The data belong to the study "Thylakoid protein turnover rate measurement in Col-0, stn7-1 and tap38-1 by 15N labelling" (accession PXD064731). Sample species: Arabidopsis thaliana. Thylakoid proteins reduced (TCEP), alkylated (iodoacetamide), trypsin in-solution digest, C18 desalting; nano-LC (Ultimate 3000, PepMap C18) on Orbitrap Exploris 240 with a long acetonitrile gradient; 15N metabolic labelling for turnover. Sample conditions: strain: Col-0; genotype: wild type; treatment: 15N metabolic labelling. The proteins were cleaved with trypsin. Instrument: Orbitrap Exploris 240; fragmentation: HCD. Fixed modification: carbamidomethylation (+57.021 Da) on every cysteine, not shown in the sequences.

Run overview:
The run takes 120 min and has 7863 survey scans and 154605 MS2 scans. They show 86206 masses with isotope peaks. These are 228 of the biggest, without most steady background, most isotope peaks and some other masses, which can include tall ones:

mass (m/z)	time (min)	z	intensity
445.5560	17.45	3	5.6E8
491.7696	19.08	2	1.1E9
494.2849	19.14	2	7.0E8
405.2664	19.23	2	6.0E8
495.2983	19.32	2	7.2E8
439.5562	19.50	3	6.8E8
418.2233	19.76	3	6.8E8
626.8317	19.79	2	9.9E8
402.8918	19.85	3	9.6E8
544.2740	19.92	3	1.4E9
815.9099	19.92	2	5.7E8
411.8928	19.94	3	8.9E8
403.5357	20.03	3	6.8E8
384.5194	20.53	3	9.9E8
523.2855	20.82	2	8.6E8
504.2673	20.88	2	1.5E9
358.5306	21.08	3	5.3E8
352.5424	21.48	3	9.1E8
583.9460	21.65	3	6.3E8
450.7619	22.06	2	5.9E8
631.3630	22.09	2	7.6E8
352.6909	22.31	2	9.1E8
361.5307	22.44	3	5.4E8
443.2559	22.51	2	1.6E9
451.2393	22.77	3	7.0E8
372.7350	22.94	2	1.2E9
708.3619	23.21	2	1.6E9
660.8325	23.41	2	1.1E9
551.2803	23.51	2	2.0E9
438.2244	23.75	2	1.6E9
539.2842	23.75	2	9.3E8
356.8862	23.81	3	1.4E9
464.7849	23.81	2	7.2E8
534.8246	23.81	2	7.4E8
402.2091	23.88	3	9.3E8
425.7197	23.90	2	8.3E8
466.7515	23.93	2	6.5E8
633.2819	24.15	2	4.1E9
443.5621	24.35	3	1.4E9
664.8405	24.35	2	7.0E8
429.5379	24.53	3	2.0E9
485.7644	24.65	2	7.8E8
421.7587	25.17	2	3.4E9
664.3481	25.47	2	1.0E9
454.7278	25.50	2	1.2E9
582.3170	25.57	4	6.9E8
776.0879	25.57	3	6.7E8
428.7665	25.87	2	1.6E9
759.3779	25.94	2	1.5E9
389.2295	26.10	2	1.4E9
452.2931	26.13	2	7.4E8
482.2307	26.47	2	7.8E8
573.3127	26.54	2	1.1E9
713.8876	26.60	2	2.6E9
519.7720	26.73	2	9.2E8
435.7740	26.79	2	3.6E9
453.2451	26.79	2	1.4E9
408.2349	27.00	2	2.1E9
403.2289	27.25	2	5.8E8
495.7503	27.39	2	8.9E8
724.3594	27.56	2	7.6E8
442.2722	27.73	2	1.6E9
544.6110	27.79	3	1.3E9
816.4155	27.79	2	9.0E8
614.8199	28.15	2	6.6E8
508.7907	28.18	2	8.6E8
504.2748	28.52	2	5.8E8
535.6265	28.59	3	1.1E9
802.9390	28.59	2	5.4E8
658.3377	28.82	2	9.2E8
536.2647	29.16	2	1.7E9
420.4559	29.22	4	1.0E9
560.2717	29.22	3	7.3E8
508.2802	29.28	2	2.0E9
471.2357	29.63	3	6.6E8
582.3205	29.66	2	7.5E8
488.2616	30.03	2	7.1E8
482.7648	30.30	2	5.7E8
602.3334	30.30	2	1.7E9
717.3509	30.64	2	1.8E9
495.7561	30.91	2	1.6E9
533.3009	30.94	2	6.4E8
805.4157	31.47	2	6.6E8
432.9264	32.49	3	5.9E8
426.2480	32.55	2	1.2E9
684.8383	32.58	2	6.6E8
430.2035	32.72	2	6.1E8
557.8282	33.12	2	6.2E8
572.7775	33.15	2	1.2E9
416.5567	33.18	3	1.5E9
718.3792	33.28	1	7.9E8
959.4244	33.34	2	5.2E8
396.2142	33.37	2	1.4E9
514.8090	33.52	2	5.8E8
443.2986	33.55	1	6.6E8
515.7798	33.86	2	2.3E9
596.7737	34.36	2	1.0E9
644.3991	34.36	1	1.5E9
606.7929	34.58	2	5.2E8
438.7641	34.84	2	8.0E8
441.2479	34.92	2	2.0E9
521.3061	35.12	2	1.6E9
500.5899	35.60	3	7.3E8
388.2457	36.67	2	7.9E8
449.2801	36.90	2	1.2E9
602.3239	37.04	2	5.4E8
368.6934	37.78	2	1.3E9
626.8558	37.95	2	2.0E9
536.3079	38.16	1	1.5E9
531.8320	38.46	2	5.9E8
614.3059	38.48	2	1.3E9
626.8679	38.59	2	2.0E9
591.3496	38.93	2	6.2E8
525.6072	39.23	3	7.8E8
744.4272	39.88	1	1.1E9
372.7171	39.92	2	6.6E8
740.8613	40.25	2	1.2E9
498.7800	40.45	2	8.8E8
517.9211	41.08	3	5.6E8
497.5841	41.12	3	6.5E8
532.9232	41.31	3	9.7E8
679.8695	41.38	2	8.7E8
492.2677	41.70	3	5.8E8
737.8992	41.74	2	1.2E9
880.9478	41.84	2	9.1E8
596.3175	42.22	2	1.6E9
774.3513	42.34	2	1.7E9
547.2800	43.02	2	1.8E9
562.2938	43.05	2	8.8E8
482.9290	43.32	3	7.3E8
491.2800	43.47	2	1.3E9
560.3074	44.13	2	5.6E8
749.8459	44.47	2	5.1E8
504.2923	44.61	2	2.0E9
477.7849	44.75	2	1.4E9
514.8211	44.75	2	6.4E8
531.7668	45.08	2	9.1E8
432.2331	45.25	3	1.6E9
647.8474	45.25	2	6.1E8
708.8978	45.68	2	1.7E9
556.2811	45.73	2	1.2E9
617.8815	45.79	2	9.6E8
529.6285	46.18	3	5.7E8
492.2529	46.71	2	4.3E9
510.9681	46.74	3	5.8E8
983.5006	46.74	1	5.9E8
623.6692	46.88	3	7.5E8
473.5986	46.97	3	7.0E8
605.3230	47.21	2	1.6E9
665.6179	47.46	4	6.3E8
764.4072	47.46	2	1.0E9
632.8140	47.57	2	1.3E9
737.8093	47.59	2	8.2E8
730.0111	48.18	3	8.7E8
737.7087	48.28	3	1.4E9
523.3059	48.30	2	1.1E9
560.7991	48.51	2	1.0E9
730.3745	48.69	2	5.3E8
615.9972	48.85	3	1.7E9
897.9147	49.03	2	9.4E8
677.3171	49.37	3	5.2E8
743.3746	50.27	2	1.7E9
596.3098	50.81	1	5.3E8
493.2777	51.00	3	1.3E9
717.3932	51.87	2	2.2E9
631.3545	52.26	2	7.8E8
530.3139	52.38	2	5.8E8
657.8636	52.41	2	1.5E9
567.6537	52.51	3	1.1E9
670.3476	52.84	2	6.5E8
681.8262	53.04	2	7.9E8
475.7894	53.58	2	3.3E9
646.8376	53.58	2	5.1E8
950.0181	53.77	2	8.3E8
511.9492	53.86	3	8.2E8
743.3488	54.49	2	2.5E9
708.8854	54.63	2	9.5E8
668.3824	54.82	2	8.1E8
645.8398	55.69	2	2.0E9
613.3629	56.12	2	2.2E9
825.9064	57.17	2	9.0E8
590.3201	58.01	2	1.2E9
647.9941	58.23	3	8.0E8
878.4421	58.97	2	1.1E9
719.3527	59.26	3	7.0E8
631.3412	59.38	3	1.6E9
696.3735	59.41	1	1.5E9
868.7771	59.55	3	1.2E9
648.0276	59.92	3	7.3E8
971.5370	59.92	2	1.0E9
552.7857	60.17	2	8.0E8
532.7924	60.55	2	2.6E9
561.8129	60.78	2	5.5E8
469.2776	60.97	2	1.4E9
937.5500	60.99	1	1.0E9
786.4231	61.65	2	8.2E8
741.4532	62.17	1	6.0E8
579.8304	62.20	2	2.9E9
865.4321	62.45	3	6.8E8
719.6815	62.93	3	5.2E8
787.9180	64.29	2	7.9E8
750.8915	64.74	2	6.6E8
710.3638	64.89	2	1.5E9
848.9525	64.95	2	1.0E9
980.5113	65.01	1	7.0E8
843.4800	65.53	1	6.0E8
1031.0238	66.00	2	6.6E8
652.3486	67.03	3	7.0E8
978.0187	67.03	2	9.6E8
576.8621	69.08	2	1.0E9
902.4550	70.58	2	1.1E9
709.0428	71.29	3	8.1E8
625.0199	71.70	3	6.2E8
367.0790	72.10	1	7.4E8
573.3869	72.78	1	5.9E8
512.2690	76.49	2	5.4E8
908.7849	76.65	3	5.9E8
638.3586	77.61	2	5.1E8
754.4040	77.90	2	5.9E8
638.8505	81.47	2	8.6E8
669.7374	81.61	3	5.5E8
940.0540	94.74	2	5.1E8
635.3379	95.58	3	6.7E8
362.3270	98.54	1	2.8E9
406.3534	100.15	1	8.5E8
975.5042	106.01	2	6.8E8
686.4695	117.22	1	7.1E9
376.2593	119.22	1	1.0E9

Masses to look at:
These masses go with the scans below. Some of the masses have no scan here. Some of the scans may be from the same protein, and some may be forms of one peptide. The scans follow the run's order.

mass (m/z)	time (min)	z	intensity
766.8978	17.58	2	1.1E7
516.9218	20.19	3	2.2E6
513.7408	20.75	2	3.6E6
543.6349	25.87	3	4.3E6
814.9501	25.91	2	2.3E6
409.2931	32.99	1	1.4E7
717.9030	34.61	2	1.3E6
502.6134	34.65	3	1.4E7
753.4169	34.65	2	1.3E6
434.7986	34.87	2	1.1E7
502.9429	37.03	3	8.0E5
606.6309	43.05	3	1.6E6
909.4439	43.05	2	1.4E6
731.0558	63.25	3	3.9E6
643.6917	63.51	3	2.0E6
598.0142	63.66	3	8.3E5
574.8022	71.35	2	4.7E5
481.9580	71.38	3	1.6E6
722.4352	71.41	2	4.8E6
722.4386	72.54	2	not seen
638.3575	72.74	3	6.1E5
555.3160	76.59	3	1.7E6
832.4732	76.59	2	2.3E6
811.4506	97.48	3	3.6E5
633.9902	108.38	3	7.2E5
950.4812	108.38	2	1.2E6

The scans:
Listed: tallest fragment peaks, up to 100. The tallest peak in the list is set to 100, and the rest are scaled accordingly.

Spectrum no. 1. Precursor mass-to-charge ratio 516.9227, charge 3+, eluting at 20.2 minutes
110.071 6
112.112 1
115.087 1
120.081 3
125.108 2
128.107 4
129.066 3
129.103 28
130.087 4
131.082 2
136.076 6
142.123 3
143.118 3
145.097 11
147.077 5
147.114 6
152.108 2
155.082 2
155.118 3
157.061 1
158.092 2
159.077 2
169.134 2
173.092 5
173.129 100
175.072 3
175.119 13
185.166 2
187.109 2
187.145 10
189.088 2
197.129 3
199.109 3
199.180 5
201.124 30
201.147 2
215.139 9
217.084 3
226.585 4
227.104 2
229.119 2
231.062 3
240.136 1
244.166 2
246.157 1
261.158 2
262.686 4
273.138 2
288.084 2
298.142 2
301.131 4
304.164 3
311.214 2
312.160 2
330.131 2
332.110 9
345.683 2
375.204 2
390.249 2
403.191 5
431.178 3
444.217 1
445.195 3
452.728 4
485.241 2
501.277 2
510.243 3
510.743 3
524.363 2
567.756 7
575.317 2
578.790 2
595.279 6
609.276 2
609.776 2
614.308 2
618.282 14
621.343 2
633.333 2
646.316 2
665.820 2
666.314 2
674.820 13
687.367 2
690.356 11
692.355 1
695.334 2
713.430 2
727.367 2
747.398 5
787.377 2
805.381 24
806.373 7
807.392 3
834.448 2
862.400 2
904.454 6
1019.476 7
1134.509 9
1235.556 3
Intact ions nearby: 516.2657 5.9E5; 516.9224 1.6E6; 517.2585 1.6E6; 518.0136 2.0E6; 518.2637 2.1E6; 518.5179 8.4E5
First choice: TVLTDDVDGDQSKR
ID confidence: 99%
Competing matches: none found
Source protein: hypothetical protein (AT9943_LOCUS9770, A0A7G2EEM9)
Peak identities: 173.129 [a2], 201.124 [b2], 805.381 [y7], 618.282 [y11^2+], 175.119 [y1], 674.820 [y12^2+], 690.356 [y6], 187.145 [internal LT-28], 332.110 [internal TDD], 215.139 [internal LT], 1134.509 [y10], 567.756 [y10^2+], 1019.476 [y9], 904.454 [y8], 403.191 [y7^2+], 452.728 [y8^2+], 217.084 [internal TD], 510.743 [y9^2+ 13C], 445.195 [internal LTDD], 510.243 [y9^2+], 1235.556 [y11], 197.129 [internal LT-18], 231.062 [internal DD], 431.178 [internal TDDV], 633.333 [y5], 390.249 [y3], 609.776 [y11-17^2+], 345.683 [y6^2+], 609.276 [y11-18^2+], 189.088 [internal TD-28], 158.092 [y1-17], 501.277 [y4-17], 330.131 [internal DDV], 666.314 [y12-17^2+], 288.084 [internal DGD], 665.820 [y12-18^2+], 787.377 [y7-18], 152.108 [y2^2+], 444.217 [y8-17^2+]

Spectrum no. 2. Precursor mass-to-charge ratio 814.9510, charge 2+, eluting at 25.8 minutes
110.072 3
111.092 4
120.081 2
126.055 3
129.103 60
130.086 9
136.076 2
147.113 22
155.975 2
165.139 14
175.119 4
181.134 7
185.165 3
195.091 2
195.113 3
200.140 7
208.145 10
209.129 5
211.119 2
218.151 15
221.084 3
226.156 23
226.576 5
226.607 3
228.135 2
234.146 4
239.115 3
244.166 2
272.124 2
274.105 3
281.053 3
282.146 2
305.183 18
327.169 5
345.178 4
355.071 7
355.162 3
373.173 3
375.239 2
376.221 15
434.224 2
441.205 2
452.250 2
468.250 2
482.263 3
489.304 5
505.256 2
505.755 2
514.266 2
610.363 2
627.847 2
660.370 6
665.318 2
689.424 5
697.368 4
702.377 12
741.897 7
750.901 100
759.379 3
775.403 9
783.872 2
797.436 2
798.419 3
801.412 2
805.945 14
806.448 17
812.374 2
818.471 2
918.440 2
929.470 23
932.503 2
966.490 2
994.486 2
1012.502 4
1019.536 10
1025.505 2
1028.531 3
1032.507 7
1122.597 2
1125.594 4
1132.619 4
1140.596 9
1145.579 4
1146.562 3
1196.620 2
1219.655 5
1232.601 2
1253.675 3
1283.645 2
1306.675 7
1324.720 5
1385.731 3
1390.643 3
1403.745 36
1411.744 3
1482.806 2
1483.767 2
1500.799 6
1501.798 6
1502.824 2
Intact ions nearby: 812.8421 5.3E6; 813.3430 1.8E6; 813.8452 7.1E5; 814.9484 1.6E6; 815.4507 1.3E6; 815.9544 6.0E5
First choice: KPPSSISNESLLASAK
ID confidence: 99%
Competing matches: none found
Source protein: hypothetical protein (AT9943_LOCUS9770, A0A7G2EEM9)
Peak identities: 750.901 [y15^2+], 129.103 [y1-18], 1403.745 [y14], 226.156 [b2], 147.113 [y1], 305.183 [y3], 806.448 [precursor-17^2+], 376.221 [y4], 218.151 [y2], 805.945 [precursor-18^2+], 702.377 [y14^2+], 1019.536 [y10], 208.145 [b2-18], 1140.596 [b11], 130.086 [y1-17], 741.897 [b15^2+], 200.140 [y2-18], 1306.675 [y13], 1501.798 [y15 13C], 1500.799 [y15], 1219.655 [y12], 489.304 [y5], 689.424 [y7], 1324.720 [b13], 209.129 [b2-17], 1132.619 [y11], 697.368 [b14-18^2+], 195.113 [internal PP], 1253.675 [b12], 482.263 [internal PPSSI], 1385.731 [y14-18], 1411.744 [b14], 818.471 [y8], 1483.767 [y15-17], 282.146 [internal PPS], 932.503 [y9], 1482.806 [b15], 514.266 [b10^2+], 505.755 [b10-18^2+ 13C], 505.256 [b10-18^2+], 1122.597 [b11-18], 610.363 [b6], 272.124 [internal PSS]

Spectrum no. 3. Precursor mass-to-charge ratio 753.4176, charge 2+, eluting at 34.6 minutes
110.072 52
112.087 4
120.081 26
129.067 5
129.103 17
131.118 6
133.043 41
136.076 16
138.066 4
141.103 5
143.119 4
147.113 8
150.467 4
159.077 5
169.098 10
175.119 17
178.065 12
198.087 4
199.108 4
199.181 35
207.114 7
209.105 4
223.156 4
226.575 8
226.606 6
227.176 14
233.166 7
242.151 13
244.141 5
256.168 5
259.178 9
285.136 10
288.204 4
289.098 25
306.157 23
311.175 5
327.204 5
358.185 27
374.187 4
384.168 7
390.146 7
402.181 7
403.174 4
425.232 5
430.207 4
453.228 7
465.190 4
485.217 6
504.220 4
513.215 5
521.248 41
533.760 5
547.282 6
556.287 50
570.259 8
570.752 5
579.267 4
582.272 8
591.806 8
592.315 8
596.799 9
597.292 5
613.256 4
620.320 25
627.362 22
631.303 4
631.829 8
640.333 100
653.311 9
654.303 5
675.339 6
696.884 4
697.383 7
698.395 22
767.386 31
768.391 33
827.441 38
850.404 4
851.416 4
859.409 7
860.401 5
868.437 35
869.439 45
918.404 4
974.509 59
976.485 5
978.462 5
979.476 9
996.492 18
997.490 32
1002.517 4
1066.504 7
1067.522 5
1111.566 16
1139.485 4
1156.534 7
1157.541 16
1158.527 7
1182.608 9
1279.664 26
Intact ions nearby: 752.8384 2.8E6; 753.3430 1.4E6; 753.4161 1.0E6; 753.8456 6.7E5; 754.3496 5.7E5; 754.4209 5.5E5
First choice: IIPAHFEAPINAGR
ID confidence: 99%
Competing matches: none found
Source protein: hypothetical protein (AT9943_LOCUS9770, A0A7G2EEM9)
Peak identities: 640.333 [y12^2+], 974.509 [y9], 110.072 [imm. H], 556.287 [y10^2+], 827.441 [y8], 199.181 [a2], 120.081 [imm. F], 1279.664 [y12], 306.157 [internal PAH], 698.395 [y7], 627.362 [y6], 175.119 [y1], 1111.566 [y10], 227.176 [b2], 1182.608 [y11], 653.311 [internal PAHFEA], 591.806 [y11^2+], 582.272 [internal PAHFE], 697.383 [y13^2+ 13C], 453.228 [internal PAHF], 485.217 [internal AHFE], 547.282 [y10-18^2+], 696.884 [y13^2+], 112.087 [imm. R-17]

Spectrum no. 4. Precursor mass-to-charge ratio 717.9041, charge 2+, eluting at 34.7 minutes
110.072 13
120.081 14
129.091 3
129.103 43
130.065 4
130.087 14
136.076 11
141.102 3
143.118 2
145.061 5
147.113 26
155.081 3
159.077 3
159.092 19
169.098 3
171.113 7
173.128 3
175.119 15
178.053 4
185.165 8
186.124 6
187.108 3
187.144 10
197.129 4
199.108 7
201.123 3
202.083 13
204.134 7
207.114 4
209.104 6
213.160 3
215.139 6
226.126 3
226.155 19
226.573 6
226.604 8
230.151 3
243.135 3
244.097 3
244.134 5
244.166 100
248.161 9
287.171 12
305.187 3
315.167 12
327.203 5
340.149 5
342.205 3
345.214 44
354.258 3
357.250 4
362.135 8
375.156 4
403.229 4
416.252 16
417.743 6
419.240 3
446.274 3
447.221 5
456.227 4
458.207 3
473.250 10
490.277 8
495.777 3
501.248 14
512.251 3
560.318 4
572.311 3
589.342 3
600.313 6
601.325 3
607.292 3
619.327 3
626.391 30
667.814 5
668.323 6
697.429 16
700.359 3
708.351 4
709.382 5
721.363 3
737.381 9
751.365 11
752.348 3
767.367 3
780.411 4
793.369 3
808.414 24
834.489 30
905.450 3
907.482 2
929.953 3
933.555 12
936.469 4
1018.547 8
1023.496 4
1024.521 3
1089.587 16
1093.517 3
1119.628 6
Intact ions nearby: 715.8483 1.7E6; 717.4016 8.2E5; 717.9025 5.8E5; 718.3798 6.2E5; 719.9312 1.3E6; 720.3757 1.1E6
First choice: SGGLWVHAPIAPTK at M+1
ID confidence: 99%
Competing matches: none found
Source protein: hypothetical protein (AT9943_LOCUS9770, A0A7G2EEM9)
Peak identities: 345.214 [y3], 129.103 [y1-18], 626.391 [y6], 834.489 [y8], 147.113 [y1], 808.414 [b8], 159.092 [imm. W], 697.429 [y7], 416.252 [y4], 1089.587 [b11], 501.248 [b5], 130.087 [y1-17], 110.072 [imm. H], 202.083 [b3], 287.171 [a4], 315.167 [b4], 933.555 [y9], 473.250 [a5], 737.381 [b7], 248.161 [y2], 1018.547 [b10], 199.108 [internal PT], 171.113 [internal GL], 209.104 [internal HA], 600.313 [b6], 1119.628 [y10], 417.743 [y8^2+], 327.203 [y3-18], 145.061 [b2], 709.382 [a7], 560.318 [y10^2+], 169.098 [internal AP], 419.240 [internal HAPI], 141.102 [internal AP-28], 230.151 [y2-18], 143.118 [internal GL-28]

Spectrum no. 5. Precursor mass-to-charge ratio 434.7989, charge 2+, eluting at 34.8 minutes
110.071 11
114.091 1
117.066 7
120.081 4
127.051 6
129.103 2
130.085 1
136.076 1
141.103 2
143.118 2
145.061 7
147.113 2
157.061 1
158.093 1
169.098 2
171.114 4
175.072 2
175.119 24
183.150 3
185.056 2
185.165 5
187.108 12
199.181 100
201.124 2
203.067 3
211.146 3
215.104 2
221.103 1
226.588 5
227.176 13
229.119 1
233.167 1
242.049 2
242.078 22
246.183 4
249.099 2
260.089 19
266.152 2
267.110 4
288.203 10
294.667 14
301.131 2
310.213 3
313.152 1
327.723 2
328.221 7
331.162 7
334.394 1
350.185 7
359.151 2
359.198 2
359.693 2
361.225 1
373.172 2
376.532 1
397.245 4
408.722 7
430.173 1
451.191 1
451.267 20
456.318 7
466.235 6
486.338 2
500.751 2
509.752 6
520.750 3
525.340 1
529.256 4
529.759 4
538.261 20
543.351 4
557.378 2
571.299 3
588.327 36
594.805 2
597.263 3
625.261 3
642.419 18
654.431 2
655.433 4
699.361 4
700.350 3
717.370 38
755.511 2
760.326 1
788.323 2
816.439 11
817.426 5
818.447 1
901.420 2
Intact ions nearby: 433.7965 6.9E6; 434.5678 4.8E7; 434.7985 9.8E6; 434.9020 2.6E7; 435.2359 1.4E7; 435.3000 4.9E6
First choice: LIVSPIVK
ID confidence: 99%
Competing matches: none found
Source protein: hypothetical protein (AT9943_LOCUS9770, A0A7G2EEM9)
Peak identities: 199.181 [a2], 642.419 [y6], 227.176 [b2], 456.318 [y4], 246.183 [y2], 397.245 [internal IVSP], 543.351 [y5], 310.213 [internal PIV], 755.511 [y7], 129.103 [y1-18], 147.113 [y1], 130.085 [y1-17], 525.340 [y5-18]
Likely also present: LIGSDVEHYIR (3+), giving 175.119 [y1], 288.203 [y2], 451.267 [y3], 588.327 [y4], 717.370 [y5], 816.439 [y6]

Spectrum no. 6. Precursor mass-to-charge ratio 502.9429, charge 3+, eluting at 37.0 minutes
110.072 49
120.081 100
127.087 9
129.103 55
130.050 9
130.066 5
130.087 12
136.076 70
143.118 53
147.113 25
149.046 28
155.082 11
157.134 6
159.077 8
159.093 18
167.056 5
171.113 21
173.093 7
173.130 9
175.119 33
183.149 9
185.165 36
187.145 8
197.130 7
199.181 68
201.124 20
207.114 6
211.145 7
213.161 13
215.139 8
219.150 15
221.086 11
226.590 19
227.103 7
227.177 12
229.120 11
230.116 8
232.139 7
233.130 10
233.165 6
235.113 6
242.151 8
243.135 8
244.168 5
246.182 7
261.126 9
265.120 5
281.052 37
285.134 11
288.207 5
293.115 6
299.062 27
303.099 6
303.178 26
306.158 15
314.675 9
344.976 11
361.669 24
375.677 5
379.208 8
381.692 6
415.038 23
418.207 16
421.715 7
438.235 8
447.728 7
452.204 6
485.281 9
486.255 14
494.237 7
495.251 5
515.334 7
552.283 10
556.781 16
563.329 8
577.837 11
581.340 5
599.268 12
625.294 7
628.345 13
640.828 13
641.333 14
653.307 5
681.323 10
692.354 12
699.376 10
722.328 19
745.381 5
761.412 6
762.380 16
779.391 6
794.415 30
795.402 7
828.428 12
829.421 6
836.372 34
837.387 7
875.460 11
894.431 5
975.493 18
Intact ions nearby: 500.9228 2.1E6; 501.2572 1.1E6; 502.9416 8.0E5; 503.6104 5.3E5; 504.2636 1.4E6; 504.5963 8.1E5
Compared with scan 3, this peptide measures about 0.99 Da heavier. Shared peaks include scan 3's b2 and y1. Moved by the same mass, divided by the ion's charge: that scan's y6 to 628.345, y7 to 699.376, y8 to 828.428, y9 to 975.493, y10^2+ to 556.781.
First choice: IIPAHFEAPIN(+0.98)AGR
ID confidence: 99%
Competing matches: none found
Source protein: hypothetical protein (AT9943_LOCUS9770, A0A7G2EEM9)
Peak identities: 120.081 [imm. F], 199.181 [a2], 110.072 [imm. H], 175.119 [y1], 303.178 [y3], 975.493 [y9], 418.207 [y4], 556.781 [y10^2+], 306.158 [y6-17^2+], 641.333 [y12^2+ 13C], 640.828 [y12^2+], 628.345 [y6], 828.428 [y8], 227.177 [b2], 699.376 [y7], 314.675 [y6^2+], 232.139 [y2], 653.307 [internal PAHFEA]

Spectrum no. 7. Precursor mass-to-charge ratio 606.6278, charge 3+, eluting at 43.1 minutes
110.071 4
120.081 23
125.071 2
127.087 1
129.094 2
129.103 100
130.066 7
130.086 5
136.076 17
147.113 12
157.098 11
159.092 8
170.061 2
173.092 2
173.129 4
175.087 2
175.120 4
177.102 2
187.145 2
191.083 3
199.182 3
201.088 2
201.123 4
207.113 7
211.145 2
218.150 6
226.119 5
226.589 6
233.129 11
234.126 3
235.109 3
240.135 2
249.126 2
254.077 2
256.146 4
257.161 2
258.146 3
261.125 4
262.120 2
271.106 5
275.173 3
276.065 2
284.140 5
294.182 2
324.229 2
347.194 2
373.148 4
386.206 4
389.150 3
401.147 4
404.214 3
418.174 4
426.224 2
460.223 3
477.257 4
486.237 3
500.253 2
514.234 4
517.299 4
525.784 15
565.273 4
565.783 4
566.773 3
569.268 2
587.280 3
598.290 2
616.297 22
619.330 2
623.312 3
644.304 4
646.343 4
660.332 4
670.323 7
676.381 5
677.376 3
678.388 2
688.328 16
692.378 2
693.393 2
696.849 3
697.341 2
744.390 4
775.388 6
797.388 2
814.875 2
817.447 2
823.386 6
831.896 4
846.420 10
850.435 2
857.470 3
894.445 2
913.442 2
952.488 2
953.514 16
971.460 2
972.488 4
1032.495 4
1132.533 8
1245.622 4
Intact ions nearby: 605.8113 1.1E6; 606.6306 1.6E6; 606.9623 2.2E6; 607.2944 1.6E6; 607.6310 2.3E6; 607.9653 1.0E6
First choice: DRDLSTPWAEEIEQK at M+1
ID confidence: 99%
Competing matches: none found
Source protein: hypothetical protein (AT9943_LOCUS9770, A0A7G2EEM9)
Peak identities: 129.103 [y1-18], 688.328 [b6], 147.113 [y1], 846.420 [y7], 159.092 [imm. W], 670.323 [b6-18], 775.388 [y6], 130.086 [y1-17], 660.332 [a6], 565.273 [y9^2+], 1032.495 [y8], 646.343 [y5], 517.299 [y4], 386.206 [y3-18], 587.280 [b5], 258.146 [y2-17], 404.214 [y3], 275.173 [y2], 486.237 [b8^2+], 971.460 [b8], 500.253 [b4], 257.161 [y2-18], 569.268 [b5-18]

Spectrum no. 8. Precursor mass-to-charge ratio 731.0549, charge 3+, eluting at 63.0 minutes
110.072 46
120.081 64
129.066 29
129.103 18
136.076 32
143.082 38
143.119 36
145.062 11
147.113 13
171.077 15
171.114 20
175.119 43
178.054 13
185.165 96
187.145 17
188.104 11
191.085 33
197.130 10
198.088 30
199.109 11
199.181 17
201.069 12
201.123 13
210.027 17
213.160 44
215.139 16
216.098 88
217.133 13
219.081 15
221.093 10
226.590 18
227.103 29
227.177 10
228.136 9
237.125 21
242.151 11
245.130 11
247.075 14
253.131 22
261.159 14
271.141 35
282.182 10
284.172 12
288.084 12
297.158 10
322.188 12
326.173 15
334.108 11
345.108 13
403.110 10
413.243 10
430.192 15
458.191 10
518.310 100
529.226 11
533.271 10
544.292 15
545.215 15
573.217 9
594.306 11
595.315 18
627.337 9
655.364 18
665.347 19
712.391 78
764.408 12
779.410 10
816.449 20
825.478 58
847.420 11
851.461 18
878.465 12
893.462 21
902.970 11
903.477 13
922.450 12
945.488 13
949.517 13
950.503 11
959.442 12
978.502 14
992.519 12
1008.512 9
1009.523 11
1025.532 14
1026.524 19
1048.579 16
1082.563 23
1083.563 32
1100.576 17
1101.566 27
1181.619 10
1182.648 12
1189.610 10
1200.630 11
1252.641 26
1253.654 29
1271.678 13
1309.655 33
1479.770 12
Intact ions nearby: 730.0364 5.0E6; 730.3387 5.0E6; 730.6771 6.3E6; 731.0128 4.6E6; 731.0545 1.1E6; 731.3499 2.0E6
First choice: VLSSPEVGIGPYVEVAFYHK
ID confidence: 99%
Competing matches: none found
Source protein: hypothetical protein (AT9943_LOCUS9770, A0A7G2EEM9)
Peak identities: 185.165 [a2], 712.391 [b7], 120.081 [imm. F], 110.072 [imm. H], 213.160 [b2], 1309.655 [y11], 136.076 [imm. Y], 1253.654 [y10 13C], 1252.641 [y10], 893.462 [y7], 665.347 [y5], 595.315 [b6-18], 129.103 [y1-18], 326.173 [internal PEV], 147.113 [y1], 903.477 [y16^2+ 13C], 992.519 [y8], 1479.770 [y13], 284.172 [y2], 764.408 [y6], 594.306 [y4], 902.970 [y16^2+], 1181.619 [b12-18], 282.182 [b3-18], 228.136 [internal GIG]

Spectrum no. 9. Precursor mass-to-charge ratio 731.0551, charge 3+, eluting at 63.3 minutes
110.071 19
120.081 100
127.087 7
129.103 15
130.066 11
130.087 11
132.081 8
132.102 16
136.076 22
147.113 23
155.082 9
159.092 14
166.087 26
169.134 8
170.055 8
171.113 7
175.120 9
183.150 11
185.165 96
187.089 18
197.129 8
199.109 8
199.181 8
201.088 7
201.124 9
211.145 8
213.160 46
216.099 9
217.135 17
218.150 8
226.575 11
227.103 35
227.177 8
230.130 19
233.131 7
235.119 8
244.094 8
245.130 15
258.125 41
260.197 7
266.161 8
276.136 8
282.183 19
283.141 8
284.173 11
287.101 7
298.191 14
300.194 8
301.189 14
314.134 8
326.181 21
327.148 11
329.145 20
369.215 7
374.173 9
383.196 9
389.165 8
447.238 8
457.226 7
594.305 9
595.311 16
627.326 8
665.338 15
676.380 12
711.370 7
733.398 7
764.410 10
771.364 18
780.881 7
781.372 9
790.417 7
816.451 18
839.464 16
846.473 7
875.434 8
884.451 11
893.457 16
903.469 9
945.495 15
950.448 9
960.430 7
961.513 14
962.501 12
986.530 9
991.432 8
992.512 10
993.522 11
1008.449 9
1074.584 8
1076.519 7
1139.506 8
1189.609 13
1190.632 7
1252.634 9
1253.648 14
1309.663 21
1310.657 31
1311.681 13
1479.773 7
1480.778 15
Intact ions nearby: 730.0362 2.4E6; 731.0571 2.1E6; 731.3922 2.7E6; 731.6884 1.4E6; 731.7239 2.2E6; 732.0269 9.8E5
Same precursor as scan 8 and at about the same time. Shared peaks include scan 8's y4, y5, y6, y7, y8, y10, y11 and y13.
First choice: VLSSPEVGIGPYVEVAFYHK
ID confidence: 99%
Competing matches: none found
Source protein: hypothetical protein (AT9943_LOCUS9770, A0A7G2EEM9)
Peak identities: 120.081 [imm. F], 185.165 [a2], 213.160 [b2], 1310.657 [y11 13C], 147.113 [y1], 136.076 [imm. Y], 1309.663 [y11], 282.183 [b3-18], 110.071 [imm. H], 595.311 [b6-18], 893.457 [y7], 129.103 [y1-18], 665.338 [y5], 130.087 [y1-17], 993.522 [y8 13C], 284.173 [y2], 992.512 [y8], 764.410 [y6], 383.196 [internal PEVG], 1252.634 [y10], 594.305 [y4], 447.238 [y3], 314.134 [internal SPE], 300.194 [b3], 266.161 [y2-18], 875.434 [y7-18], 369.215 [b4-18], 1479.773 [y13]

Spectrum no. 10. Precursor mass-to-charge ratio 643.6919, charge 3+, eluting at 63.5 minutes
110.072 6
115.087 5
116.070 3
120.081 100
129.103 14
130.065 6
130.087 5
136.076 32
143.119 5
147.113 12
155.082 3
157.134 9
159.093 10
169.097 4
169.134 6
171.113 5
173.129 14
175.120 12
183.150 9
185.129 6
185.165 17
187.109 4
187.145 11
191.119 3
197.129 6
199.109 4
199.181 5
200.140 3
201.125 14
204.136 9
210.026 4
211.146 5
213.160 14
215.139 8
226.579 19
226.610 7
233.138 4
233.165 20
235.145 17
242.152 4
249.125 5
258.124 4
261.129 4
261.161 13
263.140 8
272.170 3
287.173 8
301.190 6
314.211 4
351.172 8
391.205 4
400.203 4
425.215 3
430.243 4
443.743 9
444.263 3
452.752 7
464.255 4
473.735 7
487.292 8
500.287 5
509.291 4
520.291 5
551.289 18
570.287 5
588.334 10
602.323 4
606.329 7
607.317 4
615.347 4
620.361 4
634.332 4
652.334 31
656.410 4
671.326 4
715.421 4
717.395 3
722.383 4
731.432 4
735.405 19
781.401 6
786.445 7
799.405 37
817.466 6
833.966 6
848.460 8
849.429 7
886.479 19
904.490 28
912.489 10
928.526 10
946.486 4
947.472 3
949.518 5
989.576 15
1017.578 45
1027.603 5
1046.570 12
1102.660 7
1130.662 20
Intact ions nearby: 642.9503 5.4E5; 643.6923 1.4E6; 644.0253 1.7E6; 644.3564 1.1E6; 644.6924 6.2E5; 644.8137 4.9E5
First choice: YVTRPSLSLLFTSLM(+15.99)GK
ID confidence: 99%
Competing matches: none found
Source protein: hypothetical protein (AT9943_LOCUS9770, A0A7G2EEM9)
Peak identities: 120.081 [imm. F], 1017.578 [b9], 799.405 [y7], 136.076 [imm. Y], 652.334 [y6], 904.490 [b8], 1130.662 [b10], 233.165 [internal LF-28], 735.405 [y7-64], 886.479 [b8-18], 551.289 [y5], 235.145 [a2], 989.576 [a9], 173.129 [internal VT-28], 129.103 [y1-18], 201.125 [internal VT], 261.161 [internal LF], 147.113 [y1], 588.334 [y6-64], 912.489 [y8], 443.743 [b8-18^2+], 204.136 [y2], 487.292 [y5-64], 287.173 [y3-64], 351.172 [y3], 263.140 [b2], 452.752 [b8^2+], 1102.660 [a10], 817.466 [b7], 833.966 [y15^2+], 781.401 [y7-18], 249.125 [internal FT], 130.087 [y1-17], 520.291 [b4], 500.287 [b9-18^2+], 464.255 [y4], 634.332 [y6-18], 314.211 [internal LSL], 391.205 [y7-18^2+], 187.109 [y2-17], 509.291 [b9^2+], 400.203 [y7^2+], 261.129 [internal LM(+15.99)]

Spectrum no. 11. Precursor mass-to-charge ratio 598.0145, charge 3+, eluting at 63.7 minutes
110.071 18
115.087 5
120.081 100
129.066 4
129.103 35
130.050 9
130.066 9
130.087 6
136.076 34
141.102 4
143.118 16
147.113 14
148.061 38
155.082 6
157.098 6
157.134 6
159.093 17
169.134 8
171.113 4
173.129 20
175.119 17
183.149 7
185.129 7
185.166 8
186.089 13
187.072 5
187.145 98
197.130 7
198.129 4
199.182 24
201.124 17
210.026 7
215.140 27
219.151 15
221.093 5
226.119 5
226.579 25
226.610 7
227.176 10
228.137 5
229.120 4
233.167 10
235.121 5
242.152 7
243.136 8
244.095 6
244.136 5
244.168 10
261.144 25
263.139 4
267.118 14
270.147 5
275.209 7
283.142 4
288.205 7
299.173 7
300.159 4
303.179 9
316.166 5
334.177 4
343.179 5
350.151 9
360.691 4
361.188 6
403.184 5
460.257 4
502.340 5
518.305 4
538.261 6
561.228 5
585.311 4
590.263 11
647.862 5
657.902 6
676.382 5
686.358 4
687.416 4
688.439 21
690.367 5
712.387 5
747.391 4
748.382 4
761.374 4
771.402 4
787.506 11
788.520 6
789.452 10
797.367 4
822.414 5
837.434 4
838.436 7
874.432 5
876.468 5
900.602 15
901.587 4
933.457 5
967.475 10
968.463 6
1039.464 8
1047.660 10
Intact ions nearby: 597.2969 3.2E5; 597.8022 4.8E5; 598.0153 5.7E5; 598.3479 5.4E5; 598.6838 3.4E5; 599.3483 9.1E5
First choice: TLSSLDQFLVSVGAVKK
ID confidence: 99%
Competing matches: none found
Source protein: hypothetical protein (AT9943_LOCUS9770, A0A7G2EEM9)
Peak identities: 120.081 [imm. F], 187.145 [a2], 129.103 [y1-18], 215.140 [b2], 688.439 [y7], 147.113 [y1], 787.506 [y8], 1047.660 [y10], 789.452 [y15^2+], 275.209 [y2], 197.130 [b2-18], 130.087 [y1-17], 874.432 [b8-18], 228.137 [internal VGA], 502.340 [y5], 403.184 [internal SSLD]

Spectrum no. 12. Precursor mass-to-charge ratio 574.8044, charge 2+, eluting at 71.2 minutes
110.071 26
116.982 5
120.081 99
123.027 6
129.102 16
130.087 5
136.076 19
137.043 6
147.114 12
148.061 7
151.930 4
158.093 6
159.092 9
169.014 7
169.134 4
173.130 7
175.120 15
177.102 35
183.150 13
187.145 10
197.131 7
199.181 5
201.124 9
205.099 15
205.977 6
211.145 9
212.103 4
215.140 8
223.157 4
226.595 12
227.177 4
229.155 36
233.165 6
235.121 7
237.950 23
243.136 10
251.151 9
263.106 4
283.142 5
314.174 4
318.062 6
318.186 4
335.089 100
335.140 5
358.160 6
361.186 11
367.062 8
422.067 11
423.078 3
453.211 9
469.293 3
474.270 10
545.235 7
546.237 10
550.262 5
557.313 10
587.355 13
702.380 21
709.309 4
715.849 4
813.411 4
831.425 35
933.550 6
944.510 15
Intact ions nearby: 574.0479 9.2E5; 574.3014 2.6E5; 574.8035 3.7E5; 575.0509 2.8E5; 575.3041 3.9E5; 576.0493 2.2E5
First choice: GFLEDLLGER
ID confidence: 99%
Competing matches: none found
Source protein: hypothetical protein (AT9943_LOCUS9770, A0A7G2EEM9)
Peak identities: 120.081 [imm. F], 177.102 [a2], 831.425 [y7], 702.380 [y6], 944.510 [y8], 205.099 [b2], 175.120 [y1], 587.355 [y5], 361.186 [y3], 474.270 [y4], 158.093 [y1-17], 318.186 [b3], 813.411 [y7-18]

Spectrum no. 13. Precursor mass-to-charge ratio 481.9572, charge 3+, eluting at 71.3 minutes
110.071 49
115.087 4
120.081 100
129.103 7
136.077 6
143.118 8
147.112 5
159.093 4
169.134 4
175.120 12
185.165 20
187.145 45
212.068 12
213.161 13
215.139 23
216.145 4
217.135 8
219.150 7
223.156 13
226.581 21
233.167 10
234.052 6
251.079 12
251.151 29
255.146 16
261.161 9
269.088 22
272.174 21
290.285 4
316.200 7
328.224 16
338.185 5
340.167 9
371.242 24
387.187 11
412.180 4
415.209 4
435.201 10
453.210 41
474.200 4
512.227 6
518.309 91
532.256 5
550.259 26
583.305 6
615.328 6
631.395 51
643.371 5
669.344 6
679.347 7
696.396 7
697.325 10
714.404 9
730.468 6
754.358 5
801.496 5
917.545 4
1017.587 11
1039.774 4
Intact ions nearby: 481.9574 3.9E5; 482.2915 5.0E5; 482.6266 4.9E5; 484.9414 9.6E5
First choice: TLLVTDAVIFVPR
ID confidence: 99%
Competing matches: none found
Source protein: hypothetical protein (AT9943_LOCUS9770, A0A7G2EEM9)
Peak identities: 120.081 [imm. F], 518.309 [y4], 631.395 [y5], 187.145 [a2], 371.242 [y3], 215.139 [b2], 272.174 [y2], 185.165 [internal LV-28], 328.224 [b3], 255.146 [y2-17], 213.161 [internal LV], 175.120 [y1], 387.187 [internal VTDA], 1017.587 [y9], 233.167 [internal IF-28], 261.161 [internal IF], 714.404 [b7], 696.396 [b7-18], 316.200 [y5^2+], 730.468 [y6], 643.371 [b6], 801.496 [y7]

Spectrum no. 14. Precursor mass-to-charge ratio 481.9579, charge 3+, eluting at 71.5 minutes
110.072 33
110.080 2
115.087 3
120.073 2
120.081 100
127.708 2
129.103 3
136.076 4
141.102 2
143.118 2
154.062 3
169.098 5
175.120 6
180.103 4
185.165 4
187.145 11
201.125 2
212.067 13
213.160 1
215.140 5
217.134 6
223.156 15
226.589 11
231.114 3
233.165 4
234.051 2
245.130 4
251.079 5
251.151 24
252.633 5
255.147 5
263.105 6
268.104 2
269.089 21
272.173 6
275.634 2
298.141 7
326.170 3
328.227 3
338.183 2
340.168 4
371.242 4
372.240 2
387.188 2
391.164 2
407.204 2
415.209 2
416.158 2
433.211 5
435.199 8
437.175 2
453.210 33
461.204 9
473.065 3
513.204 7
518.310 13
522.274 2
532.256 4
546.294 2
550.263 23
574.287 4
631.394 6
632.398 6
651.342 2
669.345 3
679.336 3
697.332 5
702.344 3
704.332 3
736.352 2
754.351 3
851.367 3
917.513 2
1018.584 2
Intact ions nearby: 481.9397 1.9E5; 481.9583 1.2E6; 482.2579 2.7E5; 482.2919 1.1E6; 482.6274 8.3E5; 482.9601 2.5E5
The same precursor as scan 13 and at about the same time. The peaks in common include that scan's b2, b3, y1, y2, y3, y4 and y5.
First choice: TLLVTDAVIFVPR
ID confidence: 99%
Competing matches: none found
Source protein: hypothetical protein (AT9943_LOCUS9770, A0A7G2EEM9)
Peak identities: 120.081 [imm. F], 518.310 [y4], 187.145 [a2], 272.173 [y2], 175.120 [y1], 631.394 [y5], 215.140 [b2], 255.147 [y2-17], 371.242 [y3], 328.227 [b3], 387.188 [internal VTDA]

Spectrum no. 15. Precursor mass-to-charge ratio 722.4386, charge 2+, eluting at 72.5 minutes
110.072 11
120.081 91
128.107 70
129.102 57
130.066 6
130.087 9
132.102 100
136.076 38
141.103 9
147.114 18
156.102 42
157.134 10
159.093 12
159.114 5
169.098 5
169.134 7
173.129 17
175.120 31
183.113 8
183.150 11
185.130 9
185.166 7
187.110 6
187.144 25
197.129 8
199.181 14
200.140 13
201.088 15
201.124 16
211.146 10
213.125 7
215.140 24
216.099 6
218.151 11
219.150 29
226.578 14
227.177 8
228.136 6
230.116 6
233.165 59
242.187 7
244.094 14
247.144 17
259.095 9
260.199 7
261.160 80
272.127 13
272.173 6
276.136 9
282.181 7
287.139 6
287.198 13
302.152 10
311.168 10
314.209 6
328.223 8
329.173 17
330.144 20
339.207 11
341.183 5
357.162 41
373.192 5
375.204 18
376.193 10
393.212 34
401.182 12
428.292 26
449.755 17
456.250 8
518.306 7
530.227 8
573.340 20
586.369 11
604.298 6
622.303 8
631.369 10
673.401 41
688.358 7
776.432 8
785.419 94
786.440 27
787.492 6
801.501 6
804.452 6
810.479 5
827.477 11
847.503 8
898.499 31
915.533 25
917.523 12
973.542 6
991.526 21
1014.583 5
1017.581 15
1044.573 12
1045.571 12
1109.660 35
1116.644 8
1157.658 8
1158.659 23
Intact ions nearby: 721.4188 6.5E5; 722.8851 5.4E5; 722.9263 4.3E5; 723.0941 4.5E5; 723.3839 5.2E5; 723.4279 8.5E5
The same neutral mass as scan 14, at another charge. Recurring here: scan 14's b2, b3, y1, y2 and y4.
First choice: TLLVTDAVIFVPR
ID confidence: 98%
Competing matches: none found
Source protein: hypothetical protein (AT9943_LOCUS9770, A0A7G2EEM9)
Peak identities: 120.081 [imm. F], 175.120 [y1], 187.144 [a2], 215.140 [b2], 1017.581 [y9], 1116.644 [y10], 197.129 [b2-18], 328.223 [b3], 518.306 [y4], 272.173 [y2], 801.501 [y7]

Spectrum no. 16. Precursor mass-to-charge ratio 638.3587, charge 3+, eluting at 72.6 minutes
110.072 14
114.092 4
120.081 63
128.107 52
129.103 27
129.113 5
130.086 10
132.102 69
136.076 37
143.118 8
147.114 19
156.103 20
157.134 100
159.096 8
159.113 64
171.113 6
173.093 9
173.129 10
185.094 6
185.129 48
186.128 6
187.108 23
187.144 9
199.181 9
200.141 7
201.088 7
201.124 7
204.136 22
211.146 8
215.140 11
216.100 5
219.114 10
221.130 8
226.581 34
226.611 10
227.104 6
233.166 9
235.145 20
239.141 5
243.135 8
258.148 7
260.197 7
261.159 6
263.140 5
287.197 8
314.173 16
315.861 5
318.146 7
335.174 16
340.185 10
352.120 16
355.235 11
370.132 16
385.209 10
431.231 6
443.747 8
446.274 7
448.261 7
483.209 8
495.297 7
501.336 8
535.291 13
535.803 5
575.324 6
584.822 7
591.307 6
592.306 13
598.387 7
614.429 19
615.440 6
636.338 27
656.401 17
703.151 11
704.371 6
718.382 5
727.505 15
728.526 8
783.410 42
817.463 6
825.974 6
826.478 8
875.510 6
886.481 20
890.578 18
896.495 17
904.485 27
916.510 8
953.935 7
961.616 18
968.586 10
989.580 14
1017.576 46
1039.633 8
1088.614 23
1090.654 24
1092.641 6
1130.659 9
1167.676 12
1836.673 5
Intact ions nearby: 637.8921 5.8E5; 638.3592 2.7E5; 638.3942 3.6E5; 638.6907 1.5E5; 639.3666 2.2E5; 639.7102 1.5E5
Relative to scan 10, this peptide measures about 16.00 Da lighter. Shared peaks include scan 10's b2, b7, b8, b9, b10, y1 and y2. Shifted by that mass: scan 10's y3 to 335.174, y4 to 448.261, y5 to 535.291, y6 to 636.338, y7 to 783.410.
First choice: YVTRPSLSLLFTSLMGK
ID confidence: 99%
Competing matches: none found
Source protein: hypothetical protein (AT9943_LOCUS9770, A0A7G2EEM9)
Peak identities: 120.081 [imm. F], 1017.576 [b9], 783.410 [y7], 136.076 [imm. Y], 904.485 [b8], 636.338 [y6], 129.103 [y1-18], 187.108 [y2-17], 204.136 [y2], 235.145 [a2], 886.481 [b8-18], 147.114 [y1], 896.495 [y8], 335.174 [y3], 989.580 [a9], 535.291 [y5], 130.086 [y1-17], 1130.659 [b10], 826.478 [y15^2+ 13C], 443.747 [b8-18^2+], 318.146 [y3-17], 448.261 [y4], 825.974 [y15^2+], 431.231 [y4-17], 704.371 [b6], 875.510 [y16^2+], 817.463 [b7], 263.140 [b2], 129.113 [imm. R]
Likely also present: AIEAYLIQILK (2+), giving 185.129 [b2], 260.197 [y2], 314.173 [b3], 385.209 [b4], 614.429 [y5], 890.578 [y7], 961.616 [y8], 1090.654 [y9]

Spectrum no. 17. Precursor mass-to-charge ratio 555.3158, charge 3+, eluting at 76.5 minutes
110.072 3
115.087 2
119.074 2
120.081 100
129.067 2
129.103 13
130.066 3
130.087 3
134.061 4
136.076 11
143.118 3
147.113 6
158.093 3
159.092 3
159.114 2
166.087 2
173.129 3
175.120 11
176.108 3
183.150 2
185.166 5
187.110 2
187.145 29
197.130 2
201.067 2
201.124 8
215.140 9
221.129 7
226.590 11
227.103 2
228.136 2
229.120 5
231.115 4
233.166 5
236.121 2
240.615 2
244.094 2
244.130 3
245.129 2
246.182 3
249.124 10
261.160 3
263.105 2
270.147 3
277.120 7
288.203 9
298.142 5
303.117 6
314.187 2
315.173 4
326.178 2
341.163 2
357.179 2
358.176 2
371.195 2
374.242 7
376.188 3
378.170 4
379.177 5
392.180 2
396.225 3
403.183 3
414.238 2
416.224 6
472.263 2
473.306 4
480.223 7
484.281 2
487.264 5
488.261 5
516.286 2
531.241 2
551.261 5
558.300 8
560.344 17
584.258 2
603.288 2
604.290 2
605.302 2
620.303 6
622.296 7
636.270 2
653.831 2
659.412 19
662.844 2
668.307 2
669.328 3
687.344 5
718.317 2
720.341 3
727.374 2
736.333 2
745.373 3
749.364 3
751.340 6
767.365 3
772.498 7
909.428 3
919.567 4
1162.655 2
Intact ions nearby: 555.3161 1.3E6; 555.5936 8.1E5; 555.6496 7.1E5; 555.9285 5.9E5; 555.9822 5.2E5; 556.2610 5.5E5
Against scan 11, the neutral mass is about 128.10 Da lighter. Recurring here: that scan's b2 and y1. Shifted by that mass: that scan's y5 to 374.242 (y4 here), y7 to 560.344 (y6 here), y8 to 659.412 (y7 here), y10 to 919.567 (y9 here).
First choice: TLSSLDQFLVSVGAVK
ID confidence: 99%
Competing matches: none found
Source protein: hypothetical protein (AT9943_LOCUS9770, A0A7G2EEM9)
Peak identities: 120.081 [imm. F], 187.145 [a2], 659.412 [y7], 560.344 [y6], 129.103 [y1-18], 215.140 [b2], 201.124 [internal LS], 374.242 [y4], 772.498 [y8], 147.113 [y1], 233.166 [internal FL-28], 229.120 [internal LD], 919.567 [y9], 473.306 [y5], 745.373 [b7], 403.183 [internal SSLD], 173.129 [internal LS-28], 246.182 [y2], 244.130 [internal SVG], 130.087 [y1-17], 261.160 [internal FL], 727.374 [b7-18], 357.179 [internal LDQ], 129.067 [internal GA], 187.110 [internal VS], 228.136 [internal VGA], 197.130 [b2-18], 244.094 [internal DQ], 371.195 [b4-18], 159.114 [y3^2+], 1162.655 [y11], 484.281 [b5-18]
Likely also present: EFVYDLFEAATGM(+15.99)R (3+), giving 175.120 [y1], 277.120 [b2], 376.188 [b3], 379.177 [y3], 480.223 [y4], 551.261 [y5], 751.340 [y7], 767.365 [b6]

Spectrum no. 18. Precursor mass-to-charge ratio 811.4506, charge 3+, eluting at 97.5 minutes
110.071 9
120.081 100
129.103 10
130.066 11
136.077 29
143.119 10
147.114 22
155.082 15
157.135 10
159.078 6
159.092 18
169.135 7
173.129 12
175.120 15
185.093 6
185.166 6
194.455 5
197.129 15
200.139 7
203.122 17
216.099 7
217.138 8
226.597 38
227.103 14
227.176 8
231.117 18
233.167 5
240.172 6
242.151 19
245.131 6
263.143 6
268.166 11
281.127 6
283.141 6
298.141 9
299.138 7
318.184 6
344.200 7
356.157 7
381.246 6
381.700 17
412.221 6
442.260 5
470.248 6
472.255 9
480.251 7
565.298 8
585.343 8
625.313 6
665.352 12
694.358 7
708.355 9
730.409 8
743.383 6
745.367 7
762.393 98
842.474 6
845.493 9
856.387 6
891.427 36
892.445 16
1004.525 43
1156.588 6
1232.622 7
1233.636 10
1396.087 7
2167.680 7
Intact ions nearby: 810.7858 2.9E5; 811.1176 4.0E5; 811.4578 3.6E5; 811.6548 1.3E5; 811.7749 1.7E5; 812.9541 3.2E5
First choice: MVLQILFLGPSNLLEPNASFAR at M+2
ID confidence: 90%
Competing matches: MVLQILFLGPSN(+0.98)LLEPNASFAR at M+1, 10%
The 1 Da shift has two readings: isotope or deamidation.
Source protein: hypothetical protein (AT9943_LOCUS9770, A0A7G2EEM9)
Peak identities (top candidate): 120.081 [imm. F], 762.393 [y7], 1004.525 [y9], 891.427 [y8], 242.151 [internal LQ], 231.117 [b2], 203.122 [a2], 381.700 [y7^2+], 155.082 [internal GP], 175.120 [y1], 227.103 [internal EP], 268.166 [internal LGP], 472.255 [b4], 708.355 [y13^2+], 845.493 [b7], 585.343 [b5], 227.176 [internal IL], 745.367 [y7-17], 356.157 [internal GPSN], 344.200 [b3], 480.251 [y4], 185.093 [internal PS], 159.078 [internal AS], 412.221 [internal PSNL], 283.141 [internal PNA]

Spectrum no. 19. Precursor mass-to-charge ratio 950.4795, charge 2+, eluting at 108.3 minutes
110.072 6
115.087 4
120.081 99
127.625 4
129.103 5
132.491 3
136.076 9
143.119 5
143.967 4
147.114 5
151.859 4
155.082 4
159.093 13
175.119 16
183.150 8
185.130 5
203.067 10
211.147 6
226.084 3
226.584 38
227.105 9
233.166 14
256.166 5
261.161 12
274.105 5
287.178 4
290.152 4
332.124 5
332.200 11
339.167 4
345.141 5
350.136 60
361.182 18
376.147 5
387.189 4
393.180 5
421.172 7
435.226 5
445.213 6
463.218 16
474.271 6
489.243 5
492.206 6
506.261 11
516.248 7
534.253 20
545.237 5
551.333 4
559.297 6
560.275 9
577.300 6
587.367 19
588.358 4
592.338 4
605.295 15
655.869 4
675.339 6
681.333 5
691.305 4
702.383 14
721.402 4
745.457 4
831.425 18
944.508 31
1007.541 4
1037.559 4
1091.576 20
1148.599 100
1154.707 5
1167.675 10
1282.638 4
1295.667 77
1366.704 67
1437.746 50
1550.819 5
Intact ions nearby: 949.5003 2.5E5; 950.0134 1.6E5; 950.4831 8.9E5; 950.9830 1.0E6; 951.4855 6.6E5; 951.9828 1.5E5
Compared with scan 12, this peptide measures about 751.35 Da heavier. The peaks in common include scan 12's y1, y3, y4, y6, y7 and y8.
First choice: SDFLAAFGFLEDLLGER
ID confidence: 99%
Competing matches: none found
Source protein: hypothetical protein (AT9943_LOCUS9770, A0A7G2EEM9)
Peak identities: 1148.599 [y10], 120.081 [imm. F], 1295.667 [y11], 1366.704 [y12], 350.136 [b3], 1437.746 [y13], 944.508 [y8], 1091.576 [y9], 534.253 [b5], 831.425 [y7], 361.182 [y3], 175.119 [y1], 463.218 [b4], 605.295 [b6], 233.166 [internal FL-28], 702.383 [y6], 261.161 [internal FL], 332.200 [internal FLA], 506.261 [a5], 203.067 [b2], 516.248 [b5-18], 474.271 [y4], 675.339 [y12-17^2+], 445.213 [b4-18], 577.300 [a6], 332.124 [b3-18], 256.166 [internal LAA], 1550.819 [y14], 435.226 [a4], 185.130 [internal LA], 290.152 [internal AAF]

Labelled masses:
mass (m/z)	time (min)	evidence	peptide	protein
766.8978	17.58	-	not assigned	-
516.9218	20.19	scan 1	TVLTDDVDGDQSKR	hypothetical protein (A0A7G2EEM9)
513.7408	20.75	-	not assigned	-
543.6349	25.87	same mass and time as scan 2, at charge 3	KPPSSISNESLLASAK	hypothetical protein (A0A7G2EEM9)
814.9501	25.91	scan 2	KPPSSISNESLLASAK	hypothetical protein (A0A7G2EEM9)
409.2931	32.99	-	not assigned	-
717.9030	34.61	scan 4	SGGLWVHAPIAPTK at M+1	hypothetical protein (A0A7G2EEM9)
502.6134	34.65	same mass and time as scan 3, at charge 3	IIPAHFEAPINAGR	hypothetical protein (A0A7G2EEM9)
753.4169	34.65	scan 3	IIPAHFEAPINAGR	hypothetical protein (A0A7G2EEM9)
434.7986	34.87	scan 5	LIVSPIVK	hypothetical protein (A0A7G2EEM9)
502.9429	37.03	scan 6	IIPAHFEAPIN(+0.98)AGR	hypothetical protein (A0A7G2EEM9)
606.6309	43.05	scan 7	DRDLSTPWAEEIEQK at M+1	hypothetical protein (A0A7G2EEM9)
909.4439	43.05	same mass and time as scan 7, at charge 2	DRDLSTPWAEEIEQK at M+1	hypothetical protein (A0A7G2EEM9)
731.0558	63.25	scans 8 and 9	VLSSPEVGIGPYVEVAFYHK	hypothetical protein (A0A7G2EEM9)
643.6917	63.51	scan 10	YVTRPSLSLLFTSLM(+15.99)GK	hypothetical protein (A0A7G2EEM9)
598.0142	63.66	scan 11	TLSSLDQFLVSVGAVKK	hypothetical protein (A0A7G2EEM9)
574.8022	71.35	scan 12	GFLEDLLGER	hypothetical protein (A0A7G2EEM9)
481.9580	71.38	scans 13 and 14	TLLVTDAVIFVPR	hypothetical protein (A0A7G2EEM9)
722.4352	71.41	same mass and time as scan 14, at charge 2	TLLVTDAVIFVPR	hypothetical protein (A0A7G2EEM9)
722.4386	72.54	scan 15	TLLVTDAVIFVPR	hypothetical protein (A0A7G2EEM9)
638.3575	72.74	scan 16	YVTRPSLSLLFTSLMGK	hypothetical protein (A0A7G2EEM9)
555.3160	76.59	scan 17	TLSSLDQFLVSVGAVK	hypothetical protein (A0A7G2EEM9)
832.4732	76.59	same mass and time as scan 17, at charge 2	TLSSLDQFLVSVGAVK	hypothetical protein (A0A7G2EEM9)
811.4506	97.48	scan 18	MVLQILFLGPSNLLEPNASFAR at M+2	hypothetical protein (A0A7G2EEM9)
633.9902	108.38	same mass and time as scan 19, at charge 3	SDFLAAFGFLEDLLGER	hypothetical protein (A0A7G2EEM9)
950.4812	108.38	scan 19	SDFLAAFGFLEDLLGER	hypothetical protein (A0A7G2EEM9)

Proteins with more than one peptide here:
- Scans 1, 2, 3, 4, 5, 6, 7, 8, 9, 10, 11, 12, 13, 14, 15, 16, 17, 18 and 19: 14 peptides of hypothetical protein (AT9943_LOCUS9770, A0A7G2EEM9). These scans cover residues 61-74, 131-144, 213-247, 251-279, 312-333, 338-345, 372-419 and 431-447 of its 515 residues.